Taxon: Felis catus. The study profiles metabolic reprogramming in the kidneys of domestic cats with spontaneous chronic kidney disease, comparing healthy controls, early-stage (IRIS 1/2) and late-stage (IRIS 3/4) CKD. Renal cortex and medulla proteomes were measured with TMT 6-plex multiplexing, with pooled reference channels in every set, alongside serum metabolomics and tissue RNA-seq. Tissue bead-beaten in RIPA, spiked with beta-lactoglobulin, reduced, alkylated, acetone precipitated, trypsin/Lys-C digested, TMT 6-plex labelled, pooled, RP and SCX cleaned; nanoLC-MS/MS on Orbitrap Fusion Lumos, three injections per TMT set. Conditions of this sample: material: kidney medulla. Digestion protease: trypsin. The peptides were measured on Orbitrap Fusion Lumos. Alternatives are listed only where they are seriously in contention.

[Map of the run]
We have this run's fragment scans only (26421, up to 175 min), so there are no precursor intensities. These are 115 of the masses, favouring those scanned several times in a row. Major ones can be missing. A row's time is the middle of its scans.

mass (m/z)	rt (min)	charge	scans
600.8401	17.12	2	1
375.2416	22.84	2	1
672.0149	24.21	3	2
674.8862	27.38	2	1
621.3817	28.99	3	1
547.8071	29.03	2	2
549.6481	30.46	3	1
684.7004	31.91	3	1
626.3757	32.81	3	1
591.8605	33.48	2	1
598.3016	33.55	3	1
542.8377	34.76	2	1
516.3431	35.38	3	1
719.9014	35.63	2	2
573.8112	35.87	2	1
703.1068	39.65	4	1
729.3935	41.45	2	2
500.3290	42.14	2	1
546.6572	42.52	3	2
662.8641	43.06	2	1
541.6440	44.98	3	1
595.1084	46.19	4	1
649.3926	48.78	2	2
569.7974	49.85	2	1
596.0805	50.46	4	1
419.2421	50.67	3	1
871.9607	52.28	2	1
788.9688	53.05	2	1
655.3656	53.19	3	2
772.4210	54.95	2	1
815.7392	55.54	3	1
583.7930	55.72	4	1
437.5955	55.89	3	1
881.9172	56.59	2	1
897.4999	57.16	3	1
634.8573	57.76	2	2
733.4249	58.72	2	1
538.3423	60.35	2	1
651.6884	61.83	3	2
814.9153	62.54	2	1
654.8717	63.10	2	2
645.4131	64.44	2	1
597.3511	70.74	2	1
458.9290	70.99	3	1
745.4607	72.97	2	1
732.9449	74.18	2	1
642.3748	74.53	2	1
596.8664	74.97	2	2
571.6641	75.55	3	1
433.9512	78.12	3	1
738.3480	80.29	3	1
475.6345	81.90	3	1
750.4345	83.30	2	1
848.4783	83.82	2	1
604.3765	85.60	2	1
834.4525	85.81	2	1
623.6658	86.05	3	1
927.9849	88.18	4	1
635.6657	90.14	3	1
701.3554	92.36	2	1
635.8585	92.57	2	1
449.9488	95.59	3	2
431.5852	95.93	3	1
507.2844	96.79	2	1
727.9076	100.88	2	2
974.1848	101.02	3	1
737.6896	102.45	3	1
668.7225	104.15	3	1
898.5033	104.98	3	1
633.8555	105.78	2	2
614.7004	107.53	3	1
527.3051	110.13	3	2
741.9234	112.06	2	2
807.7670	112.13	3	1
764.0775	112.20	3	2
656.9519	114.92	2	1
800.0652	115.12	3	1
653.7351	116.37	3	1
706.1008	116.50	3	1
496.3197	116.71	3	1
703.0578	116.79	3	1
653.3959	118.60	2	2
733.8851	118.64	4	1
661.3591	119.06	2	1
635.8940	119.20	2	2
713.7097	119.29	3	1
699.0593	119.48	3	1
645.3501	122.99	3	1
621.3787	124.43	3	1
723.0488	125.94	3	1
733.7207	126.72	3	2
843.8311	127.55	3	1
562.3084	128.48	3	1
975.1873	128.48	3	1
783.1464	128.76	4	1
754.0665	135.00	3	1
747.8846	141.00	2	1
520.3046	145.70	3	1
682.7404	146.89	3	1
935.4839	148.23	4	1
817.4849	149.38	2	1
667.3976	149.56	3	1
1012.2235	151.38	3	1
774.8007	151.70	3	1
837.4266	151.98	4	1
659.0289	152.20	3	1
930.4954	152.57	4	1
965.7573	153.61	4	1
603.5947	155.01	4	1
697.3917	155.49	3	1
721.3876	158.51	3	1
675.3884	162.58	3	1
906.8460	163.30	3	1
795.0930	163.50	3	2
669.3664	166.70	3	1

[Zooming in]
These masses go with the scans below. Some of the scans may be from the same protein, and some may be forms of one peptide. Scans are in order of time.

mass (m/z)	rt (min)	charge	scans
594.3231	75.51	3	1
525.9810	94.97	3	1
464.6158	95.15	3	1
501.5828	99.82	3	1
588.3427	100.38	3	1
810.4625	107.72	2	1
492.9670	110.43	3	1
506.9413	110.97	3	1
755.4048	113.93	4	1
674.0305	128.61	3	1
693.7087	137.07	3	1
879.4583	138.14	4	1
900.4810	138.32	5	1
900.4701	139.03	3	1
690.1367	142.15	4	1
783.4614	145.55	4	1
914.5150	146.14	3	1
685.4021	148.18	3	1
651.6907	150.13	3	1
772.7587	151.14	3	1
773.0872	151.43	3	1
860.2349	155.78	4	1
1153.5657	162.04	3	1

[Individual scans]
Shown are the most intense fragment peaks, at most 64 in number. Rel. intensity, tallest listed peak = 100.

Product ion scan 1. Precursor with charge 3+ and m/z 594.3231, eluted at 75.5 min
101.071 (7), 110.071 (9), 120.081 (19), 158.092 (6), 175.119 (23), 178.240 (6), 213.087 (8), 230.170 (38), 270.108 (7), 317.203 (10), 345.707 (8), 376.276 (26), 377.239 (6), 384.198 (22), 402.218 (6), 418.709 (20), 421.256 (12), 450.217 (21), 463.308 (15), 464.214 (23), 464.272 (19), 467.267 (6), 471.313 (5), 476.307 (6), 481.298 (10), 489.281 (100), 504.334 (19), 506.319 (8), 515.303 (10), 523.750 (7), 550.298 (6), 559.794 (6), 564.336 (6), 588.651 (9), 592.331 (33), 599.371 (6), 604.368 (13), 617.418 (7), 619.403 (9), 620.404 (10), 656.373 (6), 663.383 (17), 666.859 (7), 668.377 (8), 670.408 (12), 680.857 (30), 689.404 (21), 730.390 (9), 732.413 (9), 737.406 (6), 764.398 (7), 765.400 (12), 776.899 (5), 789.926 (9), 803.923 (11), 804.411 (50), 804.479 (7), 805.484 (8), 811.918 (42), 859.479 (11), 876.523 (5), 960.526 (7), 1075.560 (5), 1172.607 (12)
ID: [TMT6plex]-SFQPDTGRIEVFR
Chance of being right: 99%
Fragment ions:
175.119,y1
421.256,y3
550.298,y4
663.383,y5
489.281,y8++
317.203,b1
464.272,b2
592.331,b3
804.411,b5
559.794,b8++
680.857,b10++
730.390,b11++
803.923,b12++
158.092,y1-NH3
859.479,y7-NH3
960.526,y8-NH3
1075.560,y9-NH3
1172.607,y10-NH3
564.336,a3
588.651,precursor-NH3+++
213.087,internal-PD
101.071,Q immonium
120.081,F immonium
230.170,tag ion

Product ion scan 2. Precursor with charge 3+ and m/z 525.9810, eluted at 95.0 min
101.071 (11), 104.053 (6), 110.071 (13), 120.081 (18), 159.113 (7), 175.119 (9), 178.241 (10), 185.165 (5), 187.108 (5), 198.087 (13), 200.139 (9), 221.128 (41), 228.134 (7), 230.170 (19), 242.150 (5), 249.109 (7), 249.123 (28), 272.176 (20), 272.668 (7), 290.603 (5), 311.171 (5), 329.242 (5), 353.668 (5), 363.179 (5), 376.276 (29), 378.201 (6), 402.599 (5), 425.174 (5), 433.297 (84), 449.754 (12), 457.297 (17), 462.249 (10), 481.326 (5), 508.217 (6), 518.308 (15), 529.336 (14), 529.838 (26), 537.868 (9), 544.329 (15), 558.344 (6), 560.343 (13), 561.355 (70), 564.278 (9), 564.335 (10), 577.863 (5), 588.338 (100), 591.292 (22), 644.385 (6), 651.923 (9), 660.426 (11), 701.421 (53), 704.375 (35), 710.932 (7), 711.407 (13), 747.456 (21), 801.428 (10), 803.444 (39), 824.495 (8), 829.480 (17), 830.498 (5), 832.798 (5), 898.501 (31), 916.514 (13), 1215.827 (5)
ID: [TMT6plex]-VAGMLQSVQGK[TMT6plex]
Chance of being right: 99%
Fragment ions:
376.276,y1
433.297,y2
561.355,y3
660.426,y4
747.456,y5
329.242,b1
457.297,b3
588.338,b4
701.421,b5
829.480,b6
916.514,b7
544.329,y3-NH3
272.668,y3-NH3++
898.501,b7-H2O
560.343,a4
159.113,internal-SV-CO
187.108,internal-SV
200.139,internal-VQ-CO
228.134,internal-VQ
242.150,internal-LQ
101.071,Q immonium
104.053,M immonium
230.170,tag ion

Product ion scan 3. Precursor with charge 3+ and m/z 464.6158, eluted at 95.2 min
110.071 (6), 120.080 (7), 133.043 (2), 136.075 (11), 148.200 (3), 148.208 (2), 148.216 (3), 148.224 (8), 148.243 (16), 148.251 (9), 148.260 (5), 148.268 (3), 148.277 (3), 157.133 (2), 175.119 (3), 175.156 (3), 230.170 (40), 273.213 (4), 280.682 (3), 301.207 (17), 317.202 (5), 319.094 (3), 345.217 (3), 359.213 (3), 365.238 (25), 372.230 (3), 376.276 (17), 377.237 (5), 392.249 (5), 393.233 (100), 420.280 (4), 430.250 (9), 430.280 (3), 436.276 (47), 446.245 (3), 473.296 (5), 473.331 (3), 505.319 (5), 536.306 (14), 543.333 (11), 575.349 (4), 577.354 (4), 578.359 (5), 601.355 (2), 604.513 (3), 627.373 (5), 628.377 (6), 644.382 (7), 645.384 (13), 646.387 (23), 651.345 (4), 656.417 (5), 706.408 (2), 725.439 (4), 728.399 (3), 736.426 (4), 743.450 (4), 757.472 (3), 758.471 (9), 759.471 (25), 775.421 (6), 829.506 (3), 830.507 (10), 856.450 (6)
ID: [TMT6plex]-AEIISLC[Carbamidomethyl]K[TMT6plex]
Chance of being right: 99%
Fragment ions:
376.276,y1
536.306,y2
736.426,y4
301.207,b1
430.250,b2
543.333,b3
656.417,b4
743.450,b5
725.439,b5-H2O
273.213,a1
133.043,C(cam) immonium
230.170,tag ion

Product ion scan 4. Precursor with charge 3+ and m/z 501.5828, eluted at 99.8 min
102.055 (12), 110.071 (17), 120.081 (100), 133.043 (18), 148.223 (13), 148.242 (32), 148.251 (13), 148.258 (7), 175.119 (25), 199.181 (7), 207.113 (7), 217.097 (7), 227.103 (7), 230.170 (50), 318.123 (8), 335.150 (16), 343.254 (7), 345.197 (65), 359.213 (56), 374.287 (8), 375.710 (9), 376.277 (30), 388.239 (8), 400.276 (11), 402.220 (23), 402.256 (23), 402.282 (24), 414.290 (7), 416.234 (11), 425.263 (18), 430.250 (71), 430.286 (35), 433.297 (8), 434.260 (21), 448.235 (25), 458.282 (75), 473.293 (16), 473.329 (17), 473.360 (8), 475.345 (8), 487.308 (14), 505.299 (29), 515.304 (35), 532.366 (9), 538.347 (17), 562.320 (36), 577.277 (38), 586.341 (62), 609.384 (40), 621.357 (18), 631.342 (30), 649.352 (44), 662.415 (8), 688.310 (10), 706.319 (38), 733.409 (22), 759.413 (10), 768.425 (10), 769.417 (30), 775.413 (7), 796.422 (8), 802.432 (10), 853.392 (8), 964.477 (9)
ID: [TMT6plex]-GFAGSFEELC[Carbamidomethyl]R isolated at M+1
Chance of being right: 99%
Fragment ions:
175.119,y1
335.150,y2
448.235,y3
577.277,y4
706.319,y5
853.392,y6
434.260,b2
505.299,b3
562.320,b4
649.352,b5
796.422,b6
318.123,y2-NH3
688.310,y5-H2O
631.342,b5-H2O
621.357,a5
768.425,a6
102.055,E immonium
120.081,F immonium
133.043,C(cam) immonium
230.170,tag ion

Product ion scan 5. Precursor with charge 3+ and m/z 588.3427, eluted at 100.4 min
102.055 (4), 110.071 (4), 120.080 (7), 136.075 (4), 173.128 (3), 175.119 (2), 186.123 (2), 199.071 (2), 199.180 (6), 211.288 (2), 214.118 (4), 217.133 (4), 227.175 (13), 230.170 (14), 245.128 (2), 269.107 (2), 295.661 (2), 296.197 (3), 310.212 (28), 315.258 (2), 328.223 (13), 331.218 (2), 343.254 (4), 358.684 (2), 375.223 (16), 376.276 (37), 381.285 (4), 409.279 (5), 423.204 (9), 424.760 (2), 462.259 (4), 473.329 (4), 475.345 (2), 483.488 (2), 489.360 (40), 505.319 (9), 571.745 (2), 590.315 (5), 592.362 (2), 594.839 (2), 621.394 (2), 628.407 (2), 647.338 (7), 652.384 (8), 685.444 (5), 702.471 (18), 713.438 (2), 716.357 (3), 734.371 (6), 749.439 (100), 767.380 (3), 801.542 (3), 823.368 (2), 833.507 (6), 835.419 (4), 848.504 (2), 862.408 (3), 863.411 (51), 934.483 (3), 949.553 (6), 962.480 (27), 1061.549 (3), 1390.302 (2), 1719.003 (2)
ID: [TMT6plex]-TMQGSEVVNVLK[TMT6plex]
Chance of being right: 99%
Fragment ions:
376.276,y1
489.360,y2
702.471,y4
801.542,y5
331.218,b1
462.259,b2
590.315,b3
647.338,b4
734.371,b5
863.411,b6
962.480,b7
1061.549,b8
685.444,y4-NH3
716.357,b5-H2O
835.419,a6
934.483,a7
102.055,E immonium
230.170,tag ion

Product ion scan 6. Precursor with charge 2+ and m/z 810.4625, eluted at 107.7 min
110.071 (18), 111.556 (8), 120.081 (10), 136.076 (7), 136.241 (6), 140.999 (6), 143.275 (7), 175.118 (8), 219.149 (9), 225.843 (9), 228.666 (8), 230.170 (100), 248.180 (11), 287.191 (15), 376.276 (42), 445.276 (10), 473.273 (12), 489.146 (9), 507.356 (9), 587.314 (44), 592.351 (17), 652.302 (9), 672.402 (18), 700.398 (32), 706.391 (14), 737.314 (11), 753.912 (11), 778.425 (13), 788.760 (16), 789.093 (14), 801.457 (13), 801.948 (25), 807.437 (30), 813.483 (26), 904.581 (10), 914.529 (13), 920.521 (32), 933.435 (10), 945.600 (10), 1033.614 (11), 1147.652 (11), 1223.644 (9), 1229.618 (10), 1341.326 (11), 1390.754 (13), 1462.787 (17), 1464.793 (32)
ID: [TMT6plex]-GWNILTNSEK[TMT6plex]
Chance of being right: 99%
Fragment ions:
376.276,y1
592.351,y3
706.391,y4
807.437,y5
920.521,y6
1033.614,y7
1147.652,y8
287.191,b1
473.273,b2
587.314,b3
700.398,b4
813.483,b5
914.529,b6
445.276,a2
672.402,a4
801.457,precursor-H2O++
801.948,precursor-NH3++
230.170,tag ion

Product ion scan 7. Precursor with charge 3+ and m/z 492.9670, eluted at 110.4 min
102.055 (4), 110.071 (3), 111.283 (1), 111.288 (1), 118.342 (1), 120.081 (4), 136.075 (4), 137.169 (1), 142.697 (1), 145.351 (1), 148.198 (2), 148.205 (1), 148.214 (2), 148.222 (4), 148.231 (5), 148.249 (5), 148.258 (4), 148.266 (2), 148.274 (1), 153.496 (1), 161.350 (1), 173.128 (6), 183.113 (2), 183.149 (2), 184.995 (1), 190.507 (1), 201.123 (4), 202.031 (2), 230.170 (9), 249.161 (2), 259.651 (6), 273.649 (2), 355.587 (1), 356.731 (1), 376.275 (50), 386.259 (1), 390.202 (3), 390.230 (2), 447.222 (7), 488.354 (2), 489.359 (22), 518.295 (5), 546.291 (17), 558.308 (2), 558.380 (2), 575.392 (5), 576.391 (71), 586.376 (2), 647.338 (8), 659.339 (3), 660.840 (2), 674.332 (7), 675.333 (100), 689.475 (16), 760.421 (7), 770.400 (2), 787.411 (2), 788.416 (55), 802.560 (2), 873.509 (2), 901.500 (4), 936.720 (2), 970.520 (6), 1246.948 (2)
ID: [TMT6plex]-C[Carbamidomethyl]GVEIISLK[TMT6plex]
Chance of being right: 99%
Fragment ions:
376.275,y1
489.359,y2
576.391,y3
689.475,y4
802.560,y5
390.202,b1
447.222,b2
546.291,b3
675.333,b4
788.416,b5
901.500,b6
558.380,y3-H2O
770.400,b5-H2O
970.520,b7-H2O
518.295,a3
647.338,a4
760.421,a5
873.509,a6
173.128,internal-IS-CO
183.113,internal-IS-H2O
201.123,internal-IS
102.055,E immonium
230.170,tag ion

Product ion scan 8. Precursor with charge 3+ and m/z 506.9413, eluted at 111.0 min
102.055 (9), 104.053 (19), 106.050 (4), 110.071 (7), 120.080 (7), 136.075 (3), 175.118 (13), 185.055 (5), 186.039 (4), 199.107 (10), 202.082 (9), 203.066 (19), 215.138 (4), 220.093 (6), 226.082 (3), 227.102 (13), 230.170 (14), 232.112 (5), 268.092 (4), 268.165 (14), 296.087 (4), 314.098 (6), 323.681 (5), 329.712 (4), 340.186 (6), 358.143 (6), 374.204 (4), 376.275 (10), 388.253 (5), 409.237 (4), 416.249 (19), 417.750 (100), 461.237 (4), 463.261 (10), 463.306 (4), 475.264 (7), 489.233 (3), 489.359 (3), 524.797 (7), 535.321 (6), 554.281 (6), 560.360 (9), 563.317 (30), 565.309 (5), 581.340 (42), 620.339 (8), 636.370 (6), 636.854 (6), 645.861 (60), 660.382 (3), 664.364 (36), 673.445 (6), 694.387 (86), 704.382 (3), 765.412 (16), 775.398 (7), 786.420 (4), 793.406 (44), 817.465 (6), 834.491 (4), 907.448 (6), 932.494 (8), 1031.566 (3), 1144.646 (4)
ID: MPELVDLRQYVR
Chance of being right: 99%
Fragment ions:
175.118,y1
565.309,y4
834.491,y6
417.750,y6++
475.264,y7++
524.797,y8++
581.340,y9++
645.861,y10++
694.387,y11++
463.261,y11+++
358.143,b3
704.382,y5-NH3
817.465,y6-NH3
409.237,y6-NH3++
932.494,y7-NH3
1031.566,y8-NH3
1144.646,y9-NH3
636.854,y10-H2O++
199.107,internal-PE-CO
227.102,internal-PE
340.186,internal-PEL
554.281,internal-PELVD
102.055,E immonium
104.053,M immonium
136.075,Y immonium

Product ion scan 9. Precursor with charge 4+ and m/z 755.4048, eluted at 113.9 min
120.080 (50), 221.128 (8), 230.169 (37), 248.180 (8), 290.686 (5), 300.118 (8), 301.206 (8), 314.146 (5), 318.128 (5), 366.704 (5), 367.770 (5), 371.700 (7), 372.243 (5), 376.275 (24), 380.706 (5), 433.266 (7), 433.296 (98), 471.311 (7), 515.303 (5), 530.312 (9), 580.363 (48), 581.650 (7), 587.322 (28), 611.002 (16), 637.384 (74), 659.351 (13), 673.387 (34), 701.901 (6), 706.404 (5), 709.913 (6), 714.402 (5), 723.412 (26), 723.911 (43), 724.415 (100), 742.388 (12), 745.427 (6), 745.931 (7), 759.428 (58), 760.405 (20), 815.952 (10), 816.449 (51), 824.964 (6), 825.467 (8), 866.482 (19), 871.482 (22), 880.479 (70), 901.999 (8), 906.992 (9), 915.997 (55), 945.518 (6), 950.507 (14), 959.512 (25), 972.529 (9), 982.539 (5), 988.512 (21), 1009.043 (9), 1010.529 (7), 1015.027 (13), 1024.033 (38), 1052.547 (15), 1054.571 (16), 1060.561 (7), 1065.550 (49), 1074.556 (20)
ID: [TMT6plex]-ATQETIDK[TMT6plex]TANQASETFSGFGK[TMT6plex]
Chance of being right: 99%
Fragment ions:
376.275,y1
433.296,y2
580.363,y3
290.686,y3++
637.384,y4
724.415,y5
871.482,y6
972.529,y7
301.206,b1
530.312,b3
659.351,b4
760.405,b5
988.512,b7
673.387,b8++
723.911,b9++
759.428,b10++
816.449,b11++
880.479,b12++
915.997,b13++
959.512,b14++
1024.033,b15++
1074.556,b16++
706.404,y5-H2O
742.388,b5-H2O
906.992,b13-H2O++
950.507,b14-H2O++
1015.027,b15-H2O++
1065.550,b16-H2O++
300.118,internal-SET-H2O
314.146,internal-ANQ
318.128,internal-SET
120.080,F immonium
230.169,tag ion

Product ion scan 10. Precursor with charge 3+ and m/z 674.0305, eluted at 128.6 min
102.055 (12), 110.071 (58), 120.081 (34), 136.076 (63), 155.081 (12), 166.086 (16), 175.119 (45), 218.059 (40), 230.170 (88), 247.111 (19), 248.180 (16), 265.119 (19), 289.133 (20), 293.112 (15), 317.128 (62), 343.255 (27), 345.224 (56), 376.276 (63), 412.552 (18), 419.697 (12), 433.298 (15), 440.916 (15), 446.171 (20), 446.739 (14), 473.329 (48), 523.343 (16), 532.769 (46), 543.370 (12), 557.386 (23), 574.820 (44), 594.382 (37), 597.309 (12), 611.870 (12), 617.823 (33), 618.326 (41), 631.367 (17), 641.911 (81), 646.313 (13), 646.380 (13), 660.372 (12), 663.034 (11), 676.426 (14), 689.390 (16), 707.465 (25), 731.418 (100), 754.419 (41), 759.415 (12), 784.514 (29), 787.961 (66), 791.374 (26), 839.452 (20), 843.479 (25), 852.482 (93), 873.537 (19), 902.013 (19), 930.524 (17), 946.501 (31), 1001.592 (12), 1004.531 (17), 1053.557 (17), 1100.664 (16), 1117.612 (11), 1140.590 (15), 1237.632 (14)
ID: C[Carbamidomethyl]GVEIISLK[TMT6plex]AMEDLGR
Chance of being right: 99%
Fragment ions:
175.119,y1
345.224,y3
791.374,y7
574.820,y8++
631.367,y9++
731.418,y11++
787.961,y12++
852.482,y13++
902.013,y14++
930.524,y15++
218.059,b2
317.128,b3
446.171,b4
843.479,y13-H2O++
289.133,a3
689.390,internal-K[TMT6plex]AME
102.055,E immonium
230.170,tag ion

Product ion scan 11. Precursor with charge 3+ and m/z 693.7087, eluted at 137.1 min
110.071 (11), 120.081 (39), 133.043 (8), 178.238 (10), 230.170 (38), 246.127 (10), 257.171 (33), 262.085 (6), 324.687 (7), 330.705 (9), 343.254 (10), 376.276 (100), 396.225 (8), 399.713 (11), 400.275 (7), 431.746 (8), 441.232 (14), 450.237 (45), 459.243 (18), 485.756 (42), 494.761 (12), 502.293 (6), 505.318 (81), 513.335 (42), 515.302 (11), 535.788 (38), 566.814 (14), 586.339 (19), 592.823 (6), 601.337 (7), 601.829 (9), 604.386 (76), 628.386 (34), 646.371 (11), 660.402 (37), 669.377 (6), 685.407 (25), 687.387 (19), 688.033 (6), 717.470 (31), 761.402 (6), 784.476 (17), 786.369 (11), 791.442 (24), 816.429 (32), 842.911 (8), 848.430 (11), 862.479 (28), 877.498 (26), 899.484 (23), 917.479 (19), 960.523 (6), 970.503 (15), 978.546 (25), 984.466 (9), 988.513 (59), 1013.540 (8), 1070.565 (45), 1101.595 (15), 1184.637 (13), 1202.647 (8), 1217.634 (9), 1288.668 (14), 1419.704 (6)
ID: [TMT6plex]-RFDEILEVSDGIMVAR
Chance of being right: 80%
Runners-up: [TMT6plex]-LGLNGVDNGFAMFHK[TMT6plex] isolated at M+1 (prob. 5%)
Fragment ions (best match):
646.371,y6
761.402,y7
848.430,y8
324.687,b3++
502.293,b6++
566.814,b7++
917.479,b14++
459.243,y4-NH3
688.033,precursor-NH3+++
120.081,F immonium
230.170,tag ion
Further peaks fit a co-eluting peptide: [TMT6plex]-VGEATETALTC[Carbamidomethyl]LVEK[TMT6plex] [z=3] - y1 376.276, y2 505.318, b3 515.302, b4 586.339, y3 604.386, b5 687.387, y4 717.470, b6 816.429, y5 877.498, y6 978.546, b8 988.513, b9 1101.595, b10 1202.647

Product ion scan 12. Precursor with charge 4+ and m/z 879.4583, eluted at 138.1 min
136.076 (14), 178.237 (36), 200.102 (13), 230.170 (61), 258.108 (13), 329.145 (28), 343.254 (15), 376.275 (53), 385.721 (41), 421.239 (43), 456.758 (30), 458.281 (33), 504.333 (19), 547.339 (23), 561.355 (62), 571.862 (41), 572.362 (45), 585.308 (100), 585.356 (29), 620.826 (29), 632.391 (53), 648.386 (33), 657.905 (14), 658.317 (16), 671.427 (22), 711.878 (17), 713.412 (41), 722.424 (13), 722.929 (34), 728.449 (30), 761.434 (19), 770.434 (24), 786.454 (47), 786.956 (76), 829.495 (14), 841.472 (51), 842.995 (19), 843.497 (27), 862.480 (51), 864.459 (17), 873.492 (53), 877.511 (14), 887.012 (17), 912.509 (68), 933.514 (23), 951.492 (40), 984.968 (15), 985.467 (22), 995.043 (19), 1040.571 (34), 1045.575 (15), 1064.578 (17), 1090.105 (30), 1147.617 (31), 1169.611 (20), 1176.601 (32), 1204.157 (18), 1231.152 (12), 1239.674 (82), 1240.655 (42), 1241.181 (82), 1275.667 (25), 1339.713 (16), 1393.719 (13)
ID: [TMT6plex]-QQVQGAAQEAVTAAGSSAQQVVDQATEAGQK[TMT6plex]
Chance of being right: 99%
Fragment ions:
376.275,y1
504.333,y2
561.355,y3
632.391,y4
761.434,y5
862.480,y6
933.514,y7
1176.601,y9
1275.667,y10
585.356,b3
713.412,b4
770.434,b5
841.472,b6
912.509,b7
1040.571,b8
1169.611,b9
1240.655,b10
1339.713,b11
200.102,internal-GAA
258.108,internal-EAG
329.145,internal-AQE
230.170,tag ion

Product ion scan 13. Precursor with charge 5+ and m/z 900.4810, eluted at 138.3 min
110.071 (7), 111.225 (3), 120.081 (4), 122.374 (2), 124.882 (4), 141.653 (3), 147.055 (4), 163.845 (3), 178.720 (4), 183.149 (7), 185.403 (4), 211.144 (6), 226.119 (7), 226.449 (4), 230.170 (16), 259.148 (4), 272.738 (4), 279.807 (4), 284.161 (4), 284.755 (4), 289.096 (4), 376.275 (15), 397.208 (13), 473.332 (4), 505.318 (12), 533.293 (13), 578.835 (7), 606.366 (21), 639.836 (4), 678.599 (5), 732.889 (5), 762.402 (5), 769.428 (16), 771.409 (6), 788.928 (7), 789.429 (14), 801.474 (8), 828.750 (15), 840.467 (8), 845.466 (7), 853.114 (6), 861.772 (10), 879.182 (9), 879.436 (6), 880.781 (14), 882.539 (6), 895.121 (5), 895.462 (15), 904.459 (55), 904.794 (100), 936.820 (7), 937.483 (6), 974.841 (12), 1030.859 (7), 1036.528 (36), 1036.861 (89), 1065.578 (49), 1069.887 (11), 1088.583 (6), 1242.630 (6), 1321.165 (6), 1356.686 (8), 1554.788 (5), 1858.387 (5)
ID: [TMT6plex]-EDLPK[TMT6plex]DC[Carbamidomethyl]FIIYQGHHGDVGAPIADVILPGAAYTEK[TMT6plex] isolated at M+1
Chance of being right: 85%
Fragment ions:
376.275,y1
505.318,y2
606.366,y3
769.428,y4
840.467,y5
1065.578,y8
533.293,y8++
578.835,b6++
788.928,b9++
845.466,b10++
771.409,b15+++
1242.630,b17++
828.750,b17+++
861.772,b18+++
880.781,b19+++
904.459,b20+++
1036.528,b24+++
183.149,internal-LP-CO
211.144,internal-LP
226.119,internal-GAP
397.208,internal-PIAD
110.071,H immonium
120.081,F immonium
230.170,tag ion
789.429,b9++ isotope
904.794,b20+++ isotope
1036.861,b24+++ isotope

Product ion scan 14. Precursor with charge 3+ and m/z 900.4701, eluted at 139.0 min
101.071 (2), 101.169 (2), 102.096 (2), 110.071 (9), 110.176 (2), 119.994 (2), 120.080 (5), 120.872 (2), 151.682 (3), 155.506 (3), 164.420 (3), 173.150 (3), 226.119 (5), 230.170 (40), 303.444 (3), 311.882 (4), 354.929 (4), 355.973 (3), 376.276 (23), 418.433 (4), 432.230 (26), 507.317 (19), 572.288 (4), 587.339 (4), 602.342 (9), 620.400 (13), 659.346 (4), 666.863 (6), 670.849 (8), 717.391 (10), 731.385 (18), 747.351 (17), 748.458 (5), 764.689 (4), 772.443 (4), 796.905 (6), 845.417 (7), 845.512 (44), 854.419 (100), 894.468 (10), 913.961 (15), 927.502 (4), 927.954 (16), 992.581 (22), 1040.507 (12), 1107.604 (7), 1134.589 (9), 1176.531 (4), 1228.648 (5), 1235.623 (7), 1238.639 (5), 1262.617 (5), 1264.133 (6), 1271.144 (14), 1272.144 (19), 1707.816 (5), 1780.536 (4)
ID: [TMT6plex]-SDWEVK[TMT6plex]EEMDFPQLMK[TMT6plex]
Chance of being right: 99%
Fragment ions:
376.276,y1
507.317,y2
620.400,y3
748.458,y4
845.512,y5
992.581,y6
1107.604,y7
1238.639,y8
927.502,y11++
1134.589,y14++
432.230,b2
747.351,b4
602.342,b6++
666.863,b7++
731.385,b8++
796.905,b9++
1707.816,b10
854.419,b10++
927.954,b11++
1040.507,b13++
845.417,b10-H2O++
894.468,precursor-H2O+++
226.119,internal-PQ
101.071,Q immonium
120.080,F immonium
230.170,tag ion

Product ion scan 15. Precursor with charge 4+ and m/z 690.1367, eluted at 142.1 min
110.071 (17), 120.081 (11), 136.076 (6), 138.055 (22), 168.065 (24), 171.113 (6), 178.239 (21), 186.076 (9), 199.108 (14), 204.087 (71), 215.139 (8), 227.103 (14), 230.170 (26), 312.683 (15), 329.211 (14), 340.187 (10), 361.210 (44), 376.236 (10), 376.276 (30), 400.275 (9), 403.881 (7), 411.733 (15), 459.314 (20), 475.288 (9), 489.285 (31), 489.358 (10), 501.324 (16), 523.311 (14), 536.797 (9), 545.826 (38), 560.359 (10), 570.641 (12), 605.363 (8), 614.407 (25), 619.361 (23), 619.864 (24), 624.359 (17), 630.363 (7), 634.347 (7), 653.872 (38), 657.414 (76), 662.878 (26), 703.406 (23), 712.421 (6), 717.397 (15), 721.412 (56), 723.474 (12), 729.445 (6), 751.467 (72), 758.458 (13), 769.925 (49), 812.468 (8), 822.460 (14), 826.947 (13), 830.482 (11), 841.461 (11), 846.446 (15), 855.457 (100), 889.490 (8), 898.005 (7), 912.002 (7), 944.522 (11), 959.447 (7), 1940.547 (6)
ID: [TMT6plex]-GITLHPELFSVDNGLLTPTM[Oxidation]K[TMT6plex]
Chance of being right: 99%
Fragment ions:
376.276,y1
523.311,y2
624.359,y3
312.683,y3++
721.412,y4
361.210,y4++
822.460,y5
411.733,y5++
717.397,y11++
400.275,b2
501.324,b3
614.407,b4
751.467,b5
376.236,b5++
489.285,b7++
545.826,b8++
619.361,b9++
662.878,b10++
769.925,b12++
826.947,b13++
855.457,b14++
912.002,b15++
459.314,y2-CH4SO
560.359,y3-CH4SO
657.414,y4-CH4SO
703.406,y4-H2O
329.211,y4-CH4SO++
758.458,y5-CH4SO
653.872,b10-H2O++
846.446,b14-H2O++
723.474,a5
171.113,internal-GL
199.108,internal-TP
215.139,internal-IT
227.103,internal-PE
340.187,internal-PEL
110.071,H immonium
120.081,F immonium
230.170,tag ion
619.864,b9++ isotope

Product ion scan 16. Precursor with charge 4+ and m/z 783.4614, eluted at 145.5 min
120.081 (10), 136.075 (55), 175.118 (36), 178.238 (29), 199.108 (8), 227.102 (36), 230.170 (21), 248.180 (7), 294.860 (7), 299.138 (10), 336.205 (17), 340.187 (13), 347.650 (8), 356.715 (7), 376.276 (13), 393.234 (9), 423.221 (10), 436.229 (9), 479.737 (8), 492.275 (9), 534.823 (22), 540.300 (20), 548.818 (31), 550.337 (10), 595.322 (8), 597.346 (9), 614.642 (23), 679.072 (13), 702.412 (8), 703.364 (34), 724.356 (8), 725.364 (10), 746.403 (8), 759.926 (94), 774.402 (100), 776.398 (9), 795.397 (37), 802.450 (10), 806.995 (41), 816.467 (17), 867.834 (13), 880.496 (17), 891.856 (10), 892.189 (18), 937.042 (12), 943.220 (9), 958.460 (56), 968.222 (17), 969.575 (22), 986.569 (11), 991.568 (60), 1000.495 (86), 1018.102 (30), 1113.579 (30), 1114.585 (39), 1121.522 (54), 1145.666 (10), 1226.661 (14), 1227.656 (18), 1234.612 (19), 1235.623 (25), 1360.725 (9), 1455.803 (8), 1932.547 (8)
ID: [TMT6plex]-VEGRPGASLPPLDLQLLEK[TMT6plex]ELIER
Chance of being right: 99%
Fragment ions:
175.118,y1
1145.666,y7
806.995,y11++
969.575,y14++
1018.102,y15++
679.072,y15+++
891.856,y22+++
336.205,b4++
492.275,b8++
548.818,b9++
597.346,b10++
702.412,b12++
759.926,b13++
816.467,b14++
880.496,b15++
937.042,b16++
867.834,b20+++
943.220,b22+++
540.300,b9-NH3++
423.221,internal-PPLD
230.170,tag ion
892.189,y22+++ isotope

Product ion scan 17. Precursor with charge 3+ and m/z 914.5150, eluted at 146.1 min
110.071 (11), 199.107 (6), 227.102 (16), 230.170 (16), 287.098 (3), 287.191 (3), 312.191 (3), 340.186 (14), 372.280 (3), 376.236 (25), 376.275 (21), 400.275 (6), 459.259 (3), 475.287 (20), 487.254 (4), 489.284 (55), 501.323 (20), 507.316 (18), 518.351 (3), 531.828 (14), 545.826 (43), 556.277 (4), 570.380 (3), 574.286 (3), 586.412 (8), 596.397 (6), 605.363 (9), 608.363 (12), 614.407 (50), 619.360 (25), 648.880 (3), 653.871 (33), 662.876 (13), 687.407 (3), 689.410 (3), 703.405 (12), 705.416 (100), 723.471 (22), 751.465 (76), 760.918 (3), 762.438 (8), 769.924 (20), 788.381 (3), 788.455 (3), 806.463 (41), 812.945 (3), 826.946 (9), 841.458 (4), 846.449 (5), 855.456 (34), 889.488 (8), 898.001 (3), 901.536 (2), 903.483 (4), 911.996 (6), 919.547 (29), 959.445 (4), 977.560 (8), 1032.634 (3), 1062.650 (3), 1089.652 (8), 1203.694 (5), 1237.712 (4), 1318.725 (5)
Relative to scan 15, the neutral mass is about 15.99 Da lighter. Shared peaks include that scan's b8++, b9++, b10++, b12++, b13++, b14++, b15++ and y1. Shifted by that mass: scan 15's y2 to 507.316, y3 to 608.363, y4 to 705.416, y5 to 806.463.
ID: [TMT6plex]-GITLHPELFSVDNGLLTPTMK[TMT6plex]
Chance of being right: 99%
Fragment ions:
376.275,y1
507.316,y2
608.363,y3
705.416,y4
806.463,y5
919.547,y6
1032.634,y7
1089.652,y8
1203.694,y9
1318.725,y10
287.191,b1
400.275,b2
501.323,b3
614.407,b4
751.465,b5
376.236,b5++
977.560,b7
489.284,b7++
545.826,b8++
1237.712,b9
619.360,b9++
662.876,b10++
769.924,b12++
826.946,b13++
855.456,b14++
911.996,b15++
687.407,y4-H2O
788.455,y5-H2O
901.536,y6-H2O
596.397,b4-H2O
653.871,b10-H2O++
703.405,b11-H2O++
760.918,b12-H2O++
846.449,b14-H2O++
903.483,b15-NH3++
372.280,a2
586.412,a4
723.471,a5
199.107,internal-TP
227.102,internal-PE
287.098,internal-DNG
312.191,internal-LTP
340.186,internal-PEL
487.254,internal-PELF
574.286,internal-PELFS
110.071,H immonium
230.170,tag ion

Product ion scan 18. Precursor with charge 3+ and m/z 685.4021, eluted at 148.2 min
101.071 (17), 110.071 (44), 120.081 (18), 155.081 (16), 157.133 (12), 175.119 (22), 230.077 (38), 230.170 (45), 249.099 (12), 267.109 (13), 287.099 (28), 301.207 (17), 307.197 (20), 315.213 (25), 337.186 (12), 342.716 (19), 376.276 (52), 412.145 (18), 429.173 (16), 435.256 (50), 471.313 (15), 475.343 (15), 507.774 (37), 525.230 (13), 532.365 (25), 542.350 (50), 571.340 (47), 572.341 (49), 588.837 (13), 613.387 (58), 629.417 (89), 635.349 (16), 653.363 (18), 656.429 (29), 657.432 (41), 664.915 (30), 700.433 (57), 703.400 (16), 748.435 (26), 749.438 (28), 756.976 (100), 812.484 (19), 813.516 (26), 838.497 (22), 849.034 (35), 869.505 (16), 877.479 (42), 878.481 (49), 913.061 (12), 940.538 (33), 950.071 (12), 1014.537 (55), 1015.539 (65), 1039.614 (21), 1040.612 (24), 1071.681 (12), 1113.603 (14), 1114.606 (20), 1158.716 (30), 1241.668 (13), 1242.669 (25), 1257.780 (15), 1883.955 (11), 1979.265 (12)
ID: NDGAAILAAVSNIAQK[TMT6plex]IR
Chance of being right: 99%
Fragment ions:
175.119,y1
1071.681,y7
1158.716,y8
1257.780,y9
664.915,y10++
700.433,y11++
756.976,y12++
813.516,y13++
849.034,y14++
913.061,y16++
230.077,b2
287.099,b3
429.173,b5
940.538,b17++
412.145,b5-NH3
525.230,b6-NH3
101.071,Q immonium
230.170,tag ion

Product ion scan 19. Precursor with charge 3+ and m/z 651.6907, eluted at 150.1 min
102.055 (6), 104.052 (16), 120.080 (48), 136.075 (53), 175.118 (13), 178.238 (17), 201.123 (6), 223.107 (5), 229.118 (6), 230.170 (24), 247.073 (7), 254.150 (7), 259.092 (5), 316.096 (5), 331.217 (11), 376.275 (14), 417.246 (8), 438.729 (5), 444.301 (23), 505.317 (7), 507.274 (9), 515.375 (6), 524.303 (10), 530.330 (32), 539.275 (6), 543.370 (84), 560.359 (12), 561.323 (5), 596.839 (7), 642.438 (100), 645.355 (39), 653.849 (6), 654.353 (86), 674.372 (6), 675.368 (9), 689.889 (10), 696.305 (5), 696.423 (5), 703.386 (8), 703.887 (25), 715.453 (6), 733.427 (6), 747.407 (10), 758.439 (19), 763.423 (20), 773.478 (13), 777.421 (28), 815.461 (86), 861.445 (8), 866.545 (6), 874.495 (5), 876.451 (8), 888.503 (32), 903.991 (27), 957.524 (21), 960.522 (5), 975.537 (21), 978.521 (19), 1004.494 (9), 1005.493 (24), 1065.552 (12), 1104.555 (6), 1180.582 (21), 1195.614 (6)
ID: [TMT6plex]-TIVVMDSYGIDLLER
Chance of being right: 99%
Fragment ions:
175.118,y1
417.246,y3
530.330,y4
645.355,y5
758.439,y6
815.461,y7
978.521,y8
1065.552,y9
1180.582,y10
331.217,b1
444.301,b2
543.370,b3
642.438,b4
773.478,b5
888.503,b6
975.537,b7
1195.614,b9
960.522,y8-H2O
957.524,b7-H2O
515.375,a3
201.123,internal-ID-CO
229.118,internal-ID
247.073,internal-MD
102.055,E immonium
104.052,M immonium
136.075,Y immonium
230.170,tag ion

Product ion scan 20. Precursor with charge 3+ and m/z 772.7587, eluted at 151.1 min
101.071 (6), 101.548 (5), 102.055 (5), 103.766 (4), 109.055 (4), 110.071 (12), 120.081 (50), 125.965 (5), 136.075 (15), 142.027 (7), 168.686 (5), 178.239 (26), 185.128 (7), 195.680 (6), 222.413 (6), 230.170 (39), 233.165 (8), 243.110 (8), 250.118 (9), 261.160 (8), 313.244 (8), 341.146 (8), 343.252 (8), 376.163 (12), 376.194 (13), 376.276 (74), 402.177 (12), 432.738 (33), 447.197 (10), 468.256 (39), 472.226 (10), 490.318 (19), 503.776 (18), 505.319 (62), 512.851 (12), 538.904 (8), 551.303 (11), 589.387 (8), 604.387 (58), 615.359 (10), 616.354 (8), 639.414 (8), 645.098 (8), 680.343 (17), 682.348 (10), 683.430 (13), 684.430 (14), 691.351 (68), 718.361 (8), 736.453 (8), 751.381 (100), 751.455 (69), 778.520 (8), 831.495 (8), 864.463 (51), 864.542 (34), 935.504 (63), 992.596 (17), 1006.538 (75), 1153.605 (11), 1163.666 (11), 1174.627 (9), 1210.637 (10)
ID: [TMT6plex]-AYSEALAAFGNGALFVEK[TMT6plex]
Chance of being right: 99%
Fragment ions:
376.276,y1
505.319,y2
604.387,y3
751.455,y4
864.542,y5
992.596,y7
1163.666,y9
551.303,b3
680.343,b4
751.381,b5
864.463,b6
935.504,b7
1006.538,b8
1153.605,b9
1210.637,b10
185.128,internal-AL
233.165,internal-LF-CO
243.110,internal-NGA
261.160,internal-LF
376.163,internal-FGNG
102.055,E immonium
120.081,F immonium
136.075,Y immonium
230.170,tag ion

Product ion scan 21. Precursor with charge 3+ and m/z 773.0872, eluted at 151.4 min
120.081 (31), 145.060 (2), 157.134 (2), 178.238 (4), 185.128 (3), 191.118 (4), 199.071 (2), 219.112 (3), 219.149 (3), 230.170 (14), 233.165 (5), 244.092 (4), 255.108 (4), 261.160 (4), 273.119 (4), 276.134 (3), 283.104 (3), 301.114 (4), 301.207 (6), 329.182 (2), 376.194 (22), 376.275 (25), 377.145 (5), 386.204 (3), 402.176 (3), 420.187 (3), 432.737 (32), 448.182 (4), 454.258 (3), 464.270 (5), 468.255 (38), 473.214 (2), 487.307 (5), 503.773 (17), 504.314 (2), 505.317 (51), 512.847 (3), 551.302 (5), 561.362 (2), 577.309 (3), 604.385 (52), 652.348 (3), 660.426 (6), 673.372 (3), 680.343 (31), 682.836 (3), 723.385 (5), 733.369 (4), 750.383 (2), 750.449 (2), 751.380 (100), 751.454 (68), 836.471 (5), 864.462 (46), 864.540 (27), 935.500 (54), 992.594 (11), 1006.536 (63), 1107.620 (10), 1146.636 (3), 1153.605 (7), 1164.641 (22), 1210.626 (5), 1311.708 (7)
Compared with scan 20, this peptide measures about 0.99 Da heavier. Recurring here: scan 20's b9, b10, y1, y2, y3, y4, y5 and y7. Moved by the same mass: that scan's y9 to 1164.641.
ID: [TMT6plex]-AYSEALAAFGN[Deamidated]GALFVEK[TMT6plex]
Chance of being right: 99%
Fragment ions:
376.275,y1
505.317,y2
604.385,y3
751.454,y4
864.540,y5
992.594,y7
1107.620,y8
1164.641,y9
1311.708,y10
301.207,b1
464.270,b2
551.302,b3
680.343,b4
751.380,b5
864.462,b6
935.500,b7
1006.536,b8
1153.605,b9
1210.626,b10
487.307,y2-H2O
1146.636,y9-H2O
733.369,b5-H2O
652.348,a4
723.385,a5
836.471,a6
157.134,internal-AL-CO
185.128,internal-AL
191.118,internal-AF-CO
219.112,internal-AF
233.165,internal-LF-CO
244.092,internal-N[Deamidated]GA
261.160,internal-LF
276.134,internal-AFG
301.114,internal-GN[Deamidated]GA
377.145,internal-FGN[Deamidated]G
120.081,F immonium
230.170,tag ion

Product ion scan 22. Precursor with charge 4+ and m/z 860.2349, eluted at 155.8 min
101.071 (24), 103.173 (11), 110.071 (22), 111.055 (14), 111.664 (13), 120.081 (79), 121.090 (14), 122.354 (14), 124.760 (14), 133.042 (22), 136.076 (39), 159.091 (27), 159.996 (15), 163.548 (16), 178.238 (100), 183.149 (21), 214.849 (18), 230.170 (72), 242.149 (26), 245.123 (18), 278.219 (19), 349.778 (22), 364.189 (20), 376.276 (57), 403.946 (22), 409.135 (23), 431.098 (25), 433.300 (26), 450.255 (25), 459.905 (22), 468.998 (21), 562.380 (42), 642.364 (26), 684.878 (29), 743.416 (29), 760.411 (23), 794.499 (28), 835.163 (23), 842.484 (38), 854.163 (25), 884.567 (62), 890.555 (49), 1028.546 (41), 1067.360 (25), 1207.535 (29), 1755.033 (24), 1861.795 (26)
ID: [TMT6plex]-SIPDTVGELQVIELNLNQNQISQISVK[TMT6plex]
Chance of being right: 90%
Fragment ions:
376.276,y1
562.380,y3
890.555,y6
642.364,b4
743.416,b5
842.484,b6
1028.546,b8
101.071,Q immonium
230.170,tag ion

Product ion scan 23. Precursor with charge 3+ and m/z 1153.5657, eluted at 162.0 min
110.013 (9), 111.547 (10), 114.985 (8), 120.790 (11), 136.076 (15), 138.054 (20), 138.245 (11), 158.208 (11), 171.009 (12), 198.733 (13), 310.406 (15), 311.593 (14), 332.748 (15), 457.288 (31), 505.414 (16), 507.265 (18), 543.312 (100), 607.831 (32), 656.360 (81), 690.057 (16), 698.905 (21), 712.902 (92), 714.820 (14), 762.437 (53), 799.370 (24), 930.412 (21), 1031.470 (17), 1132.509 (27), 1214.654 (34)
ID: [TMT6plex]-RSVLLDGDEPLVYFYDDVTTMYEGFQR isolated at M+1
Chance of being right: 90%
Fragment ions:
507.265,y4
799.370,y6
930.412,y7
1031.470,y8
1132.509,y9
457.288,b6++
543.312,b8++
1214.654,b9
607.831,b9++
656.360,b10++
712.902,b11++
762.437,b12++
136.076,Y immonium

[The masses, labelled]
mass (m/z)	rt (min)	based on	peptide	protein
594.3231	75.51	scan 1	[TMT6plex]-SFQPDTGRIEVFR	pyruvate carboxylase (A0ABI8ASF2)
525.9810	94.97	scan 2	[TMT6plex]-VAGMLQSVQGK[TMT6plex]	NDUFS1
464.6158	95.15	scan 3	[TMT6plex]-AEIISLC[Carbamidomethyl]K[TMT6plex]	SRRT
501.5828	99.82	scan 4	[TMT6plex]-GFAGSFEELC[Carbamidomethyl]R isolated at M+1	ACSL1
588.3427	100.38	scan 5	[TMT6plex]-TMQGSEVVNVLK[TMT6plex]	PDCD6IP
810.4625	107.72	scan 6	[TMT6plex]-GWNILTNSEK[TMT6plex]	NDUFS1
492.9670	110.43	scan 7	[TMT6plex]-C[Carbamidomethyl]GVEIISLK[TMT6plex]	ACSL1
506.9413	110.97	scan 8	MPELVDLRQYVR	ACSL1
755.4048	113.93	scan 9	[TMT6plex]-ATQETIDK[TMT6plex]TANQASETFSGFGK[TMT6plex]	ADIRF
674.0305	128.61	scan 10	C[Carbamidomethyl]GVEIISLK[TMT6plex]AMEDLGR	ACSL1
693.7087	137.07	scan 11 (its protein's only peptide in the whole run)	[TMT6plex]-RFDEILEVSDGIMVAR (uncertain)	PKLR, if the peptide is right (rests on one peptide)
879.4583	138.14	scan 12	[TMT6plex]-QQVQGAAQEAVTAAGSSAQQVVDQATEAGQK[TMT6plex]	ADIRF
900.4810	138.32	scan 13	[TMT6plex]-EDLPK[TMT6plex]DC[Carbamidomethyl]FIIYQGHHGDVGAPIADVILPGAAYTEK[TMT6plex] isolated at M+1	NDUFS1
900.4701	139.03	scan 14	[TMT6plex]-SDWEVK[TMT6plex]EEMDFPQLMK[TMT6plex]	EIF3D
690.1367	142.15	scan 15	[TMT6plex]-GITLHPELFSVDNGLLTPTM[Oxidation]K[TMT6plex]	ACSL1
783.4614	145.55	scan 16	[TMT6plex]-VEGRPGASLPPLDLQLLEK[TMT6plex]ELIER	pyruvate carboxylase (A0ABI8ASF2)
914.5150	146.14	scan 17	[TMT6plex]-GITLHPELFSVDNGLLTPTMK[TMT6plex]	ACSL1
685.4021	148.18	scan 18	NDGAAILAAVSNIAQK[TMT6plex]IR	NDUFS1
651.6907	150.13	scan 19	[TMT6plex]-TIVVMDSYGIDLLER	ACSL1
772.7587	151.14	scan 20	[TMT6plex]-AYSEALAAFGNGALFVEK[TMT6plex]	pyruvate carboxylase (A0ABI8ASF2)
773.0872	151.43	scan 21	[TMT6plex]-AYSEALAAFGN[Deamidated]GALFVEK[TMT6plex]	pyruvate carboxylase (A0ABI8ASF2)
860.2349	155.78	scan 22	[TMT6plex]-SIPDTVGELQVIELNLNQNQISQISVK[TMT6plex]	LRRC57
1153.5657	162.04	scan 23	[TMT6plex]-RSVLLDGDEPLVYFYDDVTTMYEGFQR isolated at M+1	ACSL1

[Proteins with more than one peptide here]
- Scans 1, 16, 20 and 21: 3 peptides of pyruvate carboxylase (PC, A0ABI8ASF2). These scans cover residues 285-302, 451-463 and 1039-1062 of its 1243 residues.
- Scans 2, 6, 13 and 18: 4 peptides of NADH-ubiquinone oxidoreductase 75 kDa subunit, mitochondrial (NDUFS1, A0ABI7ZB33). These scans cover residues 63-72, 290-300, 448-465 and 522-556 of its 691 residues.
- Scans 4, 7, 8, 10, 15, 17, 19 and 23: 7 peptides of Long-chain-fatty-acid--CoA ligase (ACSL1, A0ABI7X0R7). These scans cover residues 12-23, 72-98, 223-237, 241-256, 642-652 and 681-701 of its 724 residues.
- Scans 9 and 12: 2 peptides of Adipogenesis regulatory factor (ADIRF, A0ABI7WPW1). These scans cover residues 11-41 and 49-70 of its 76 residues.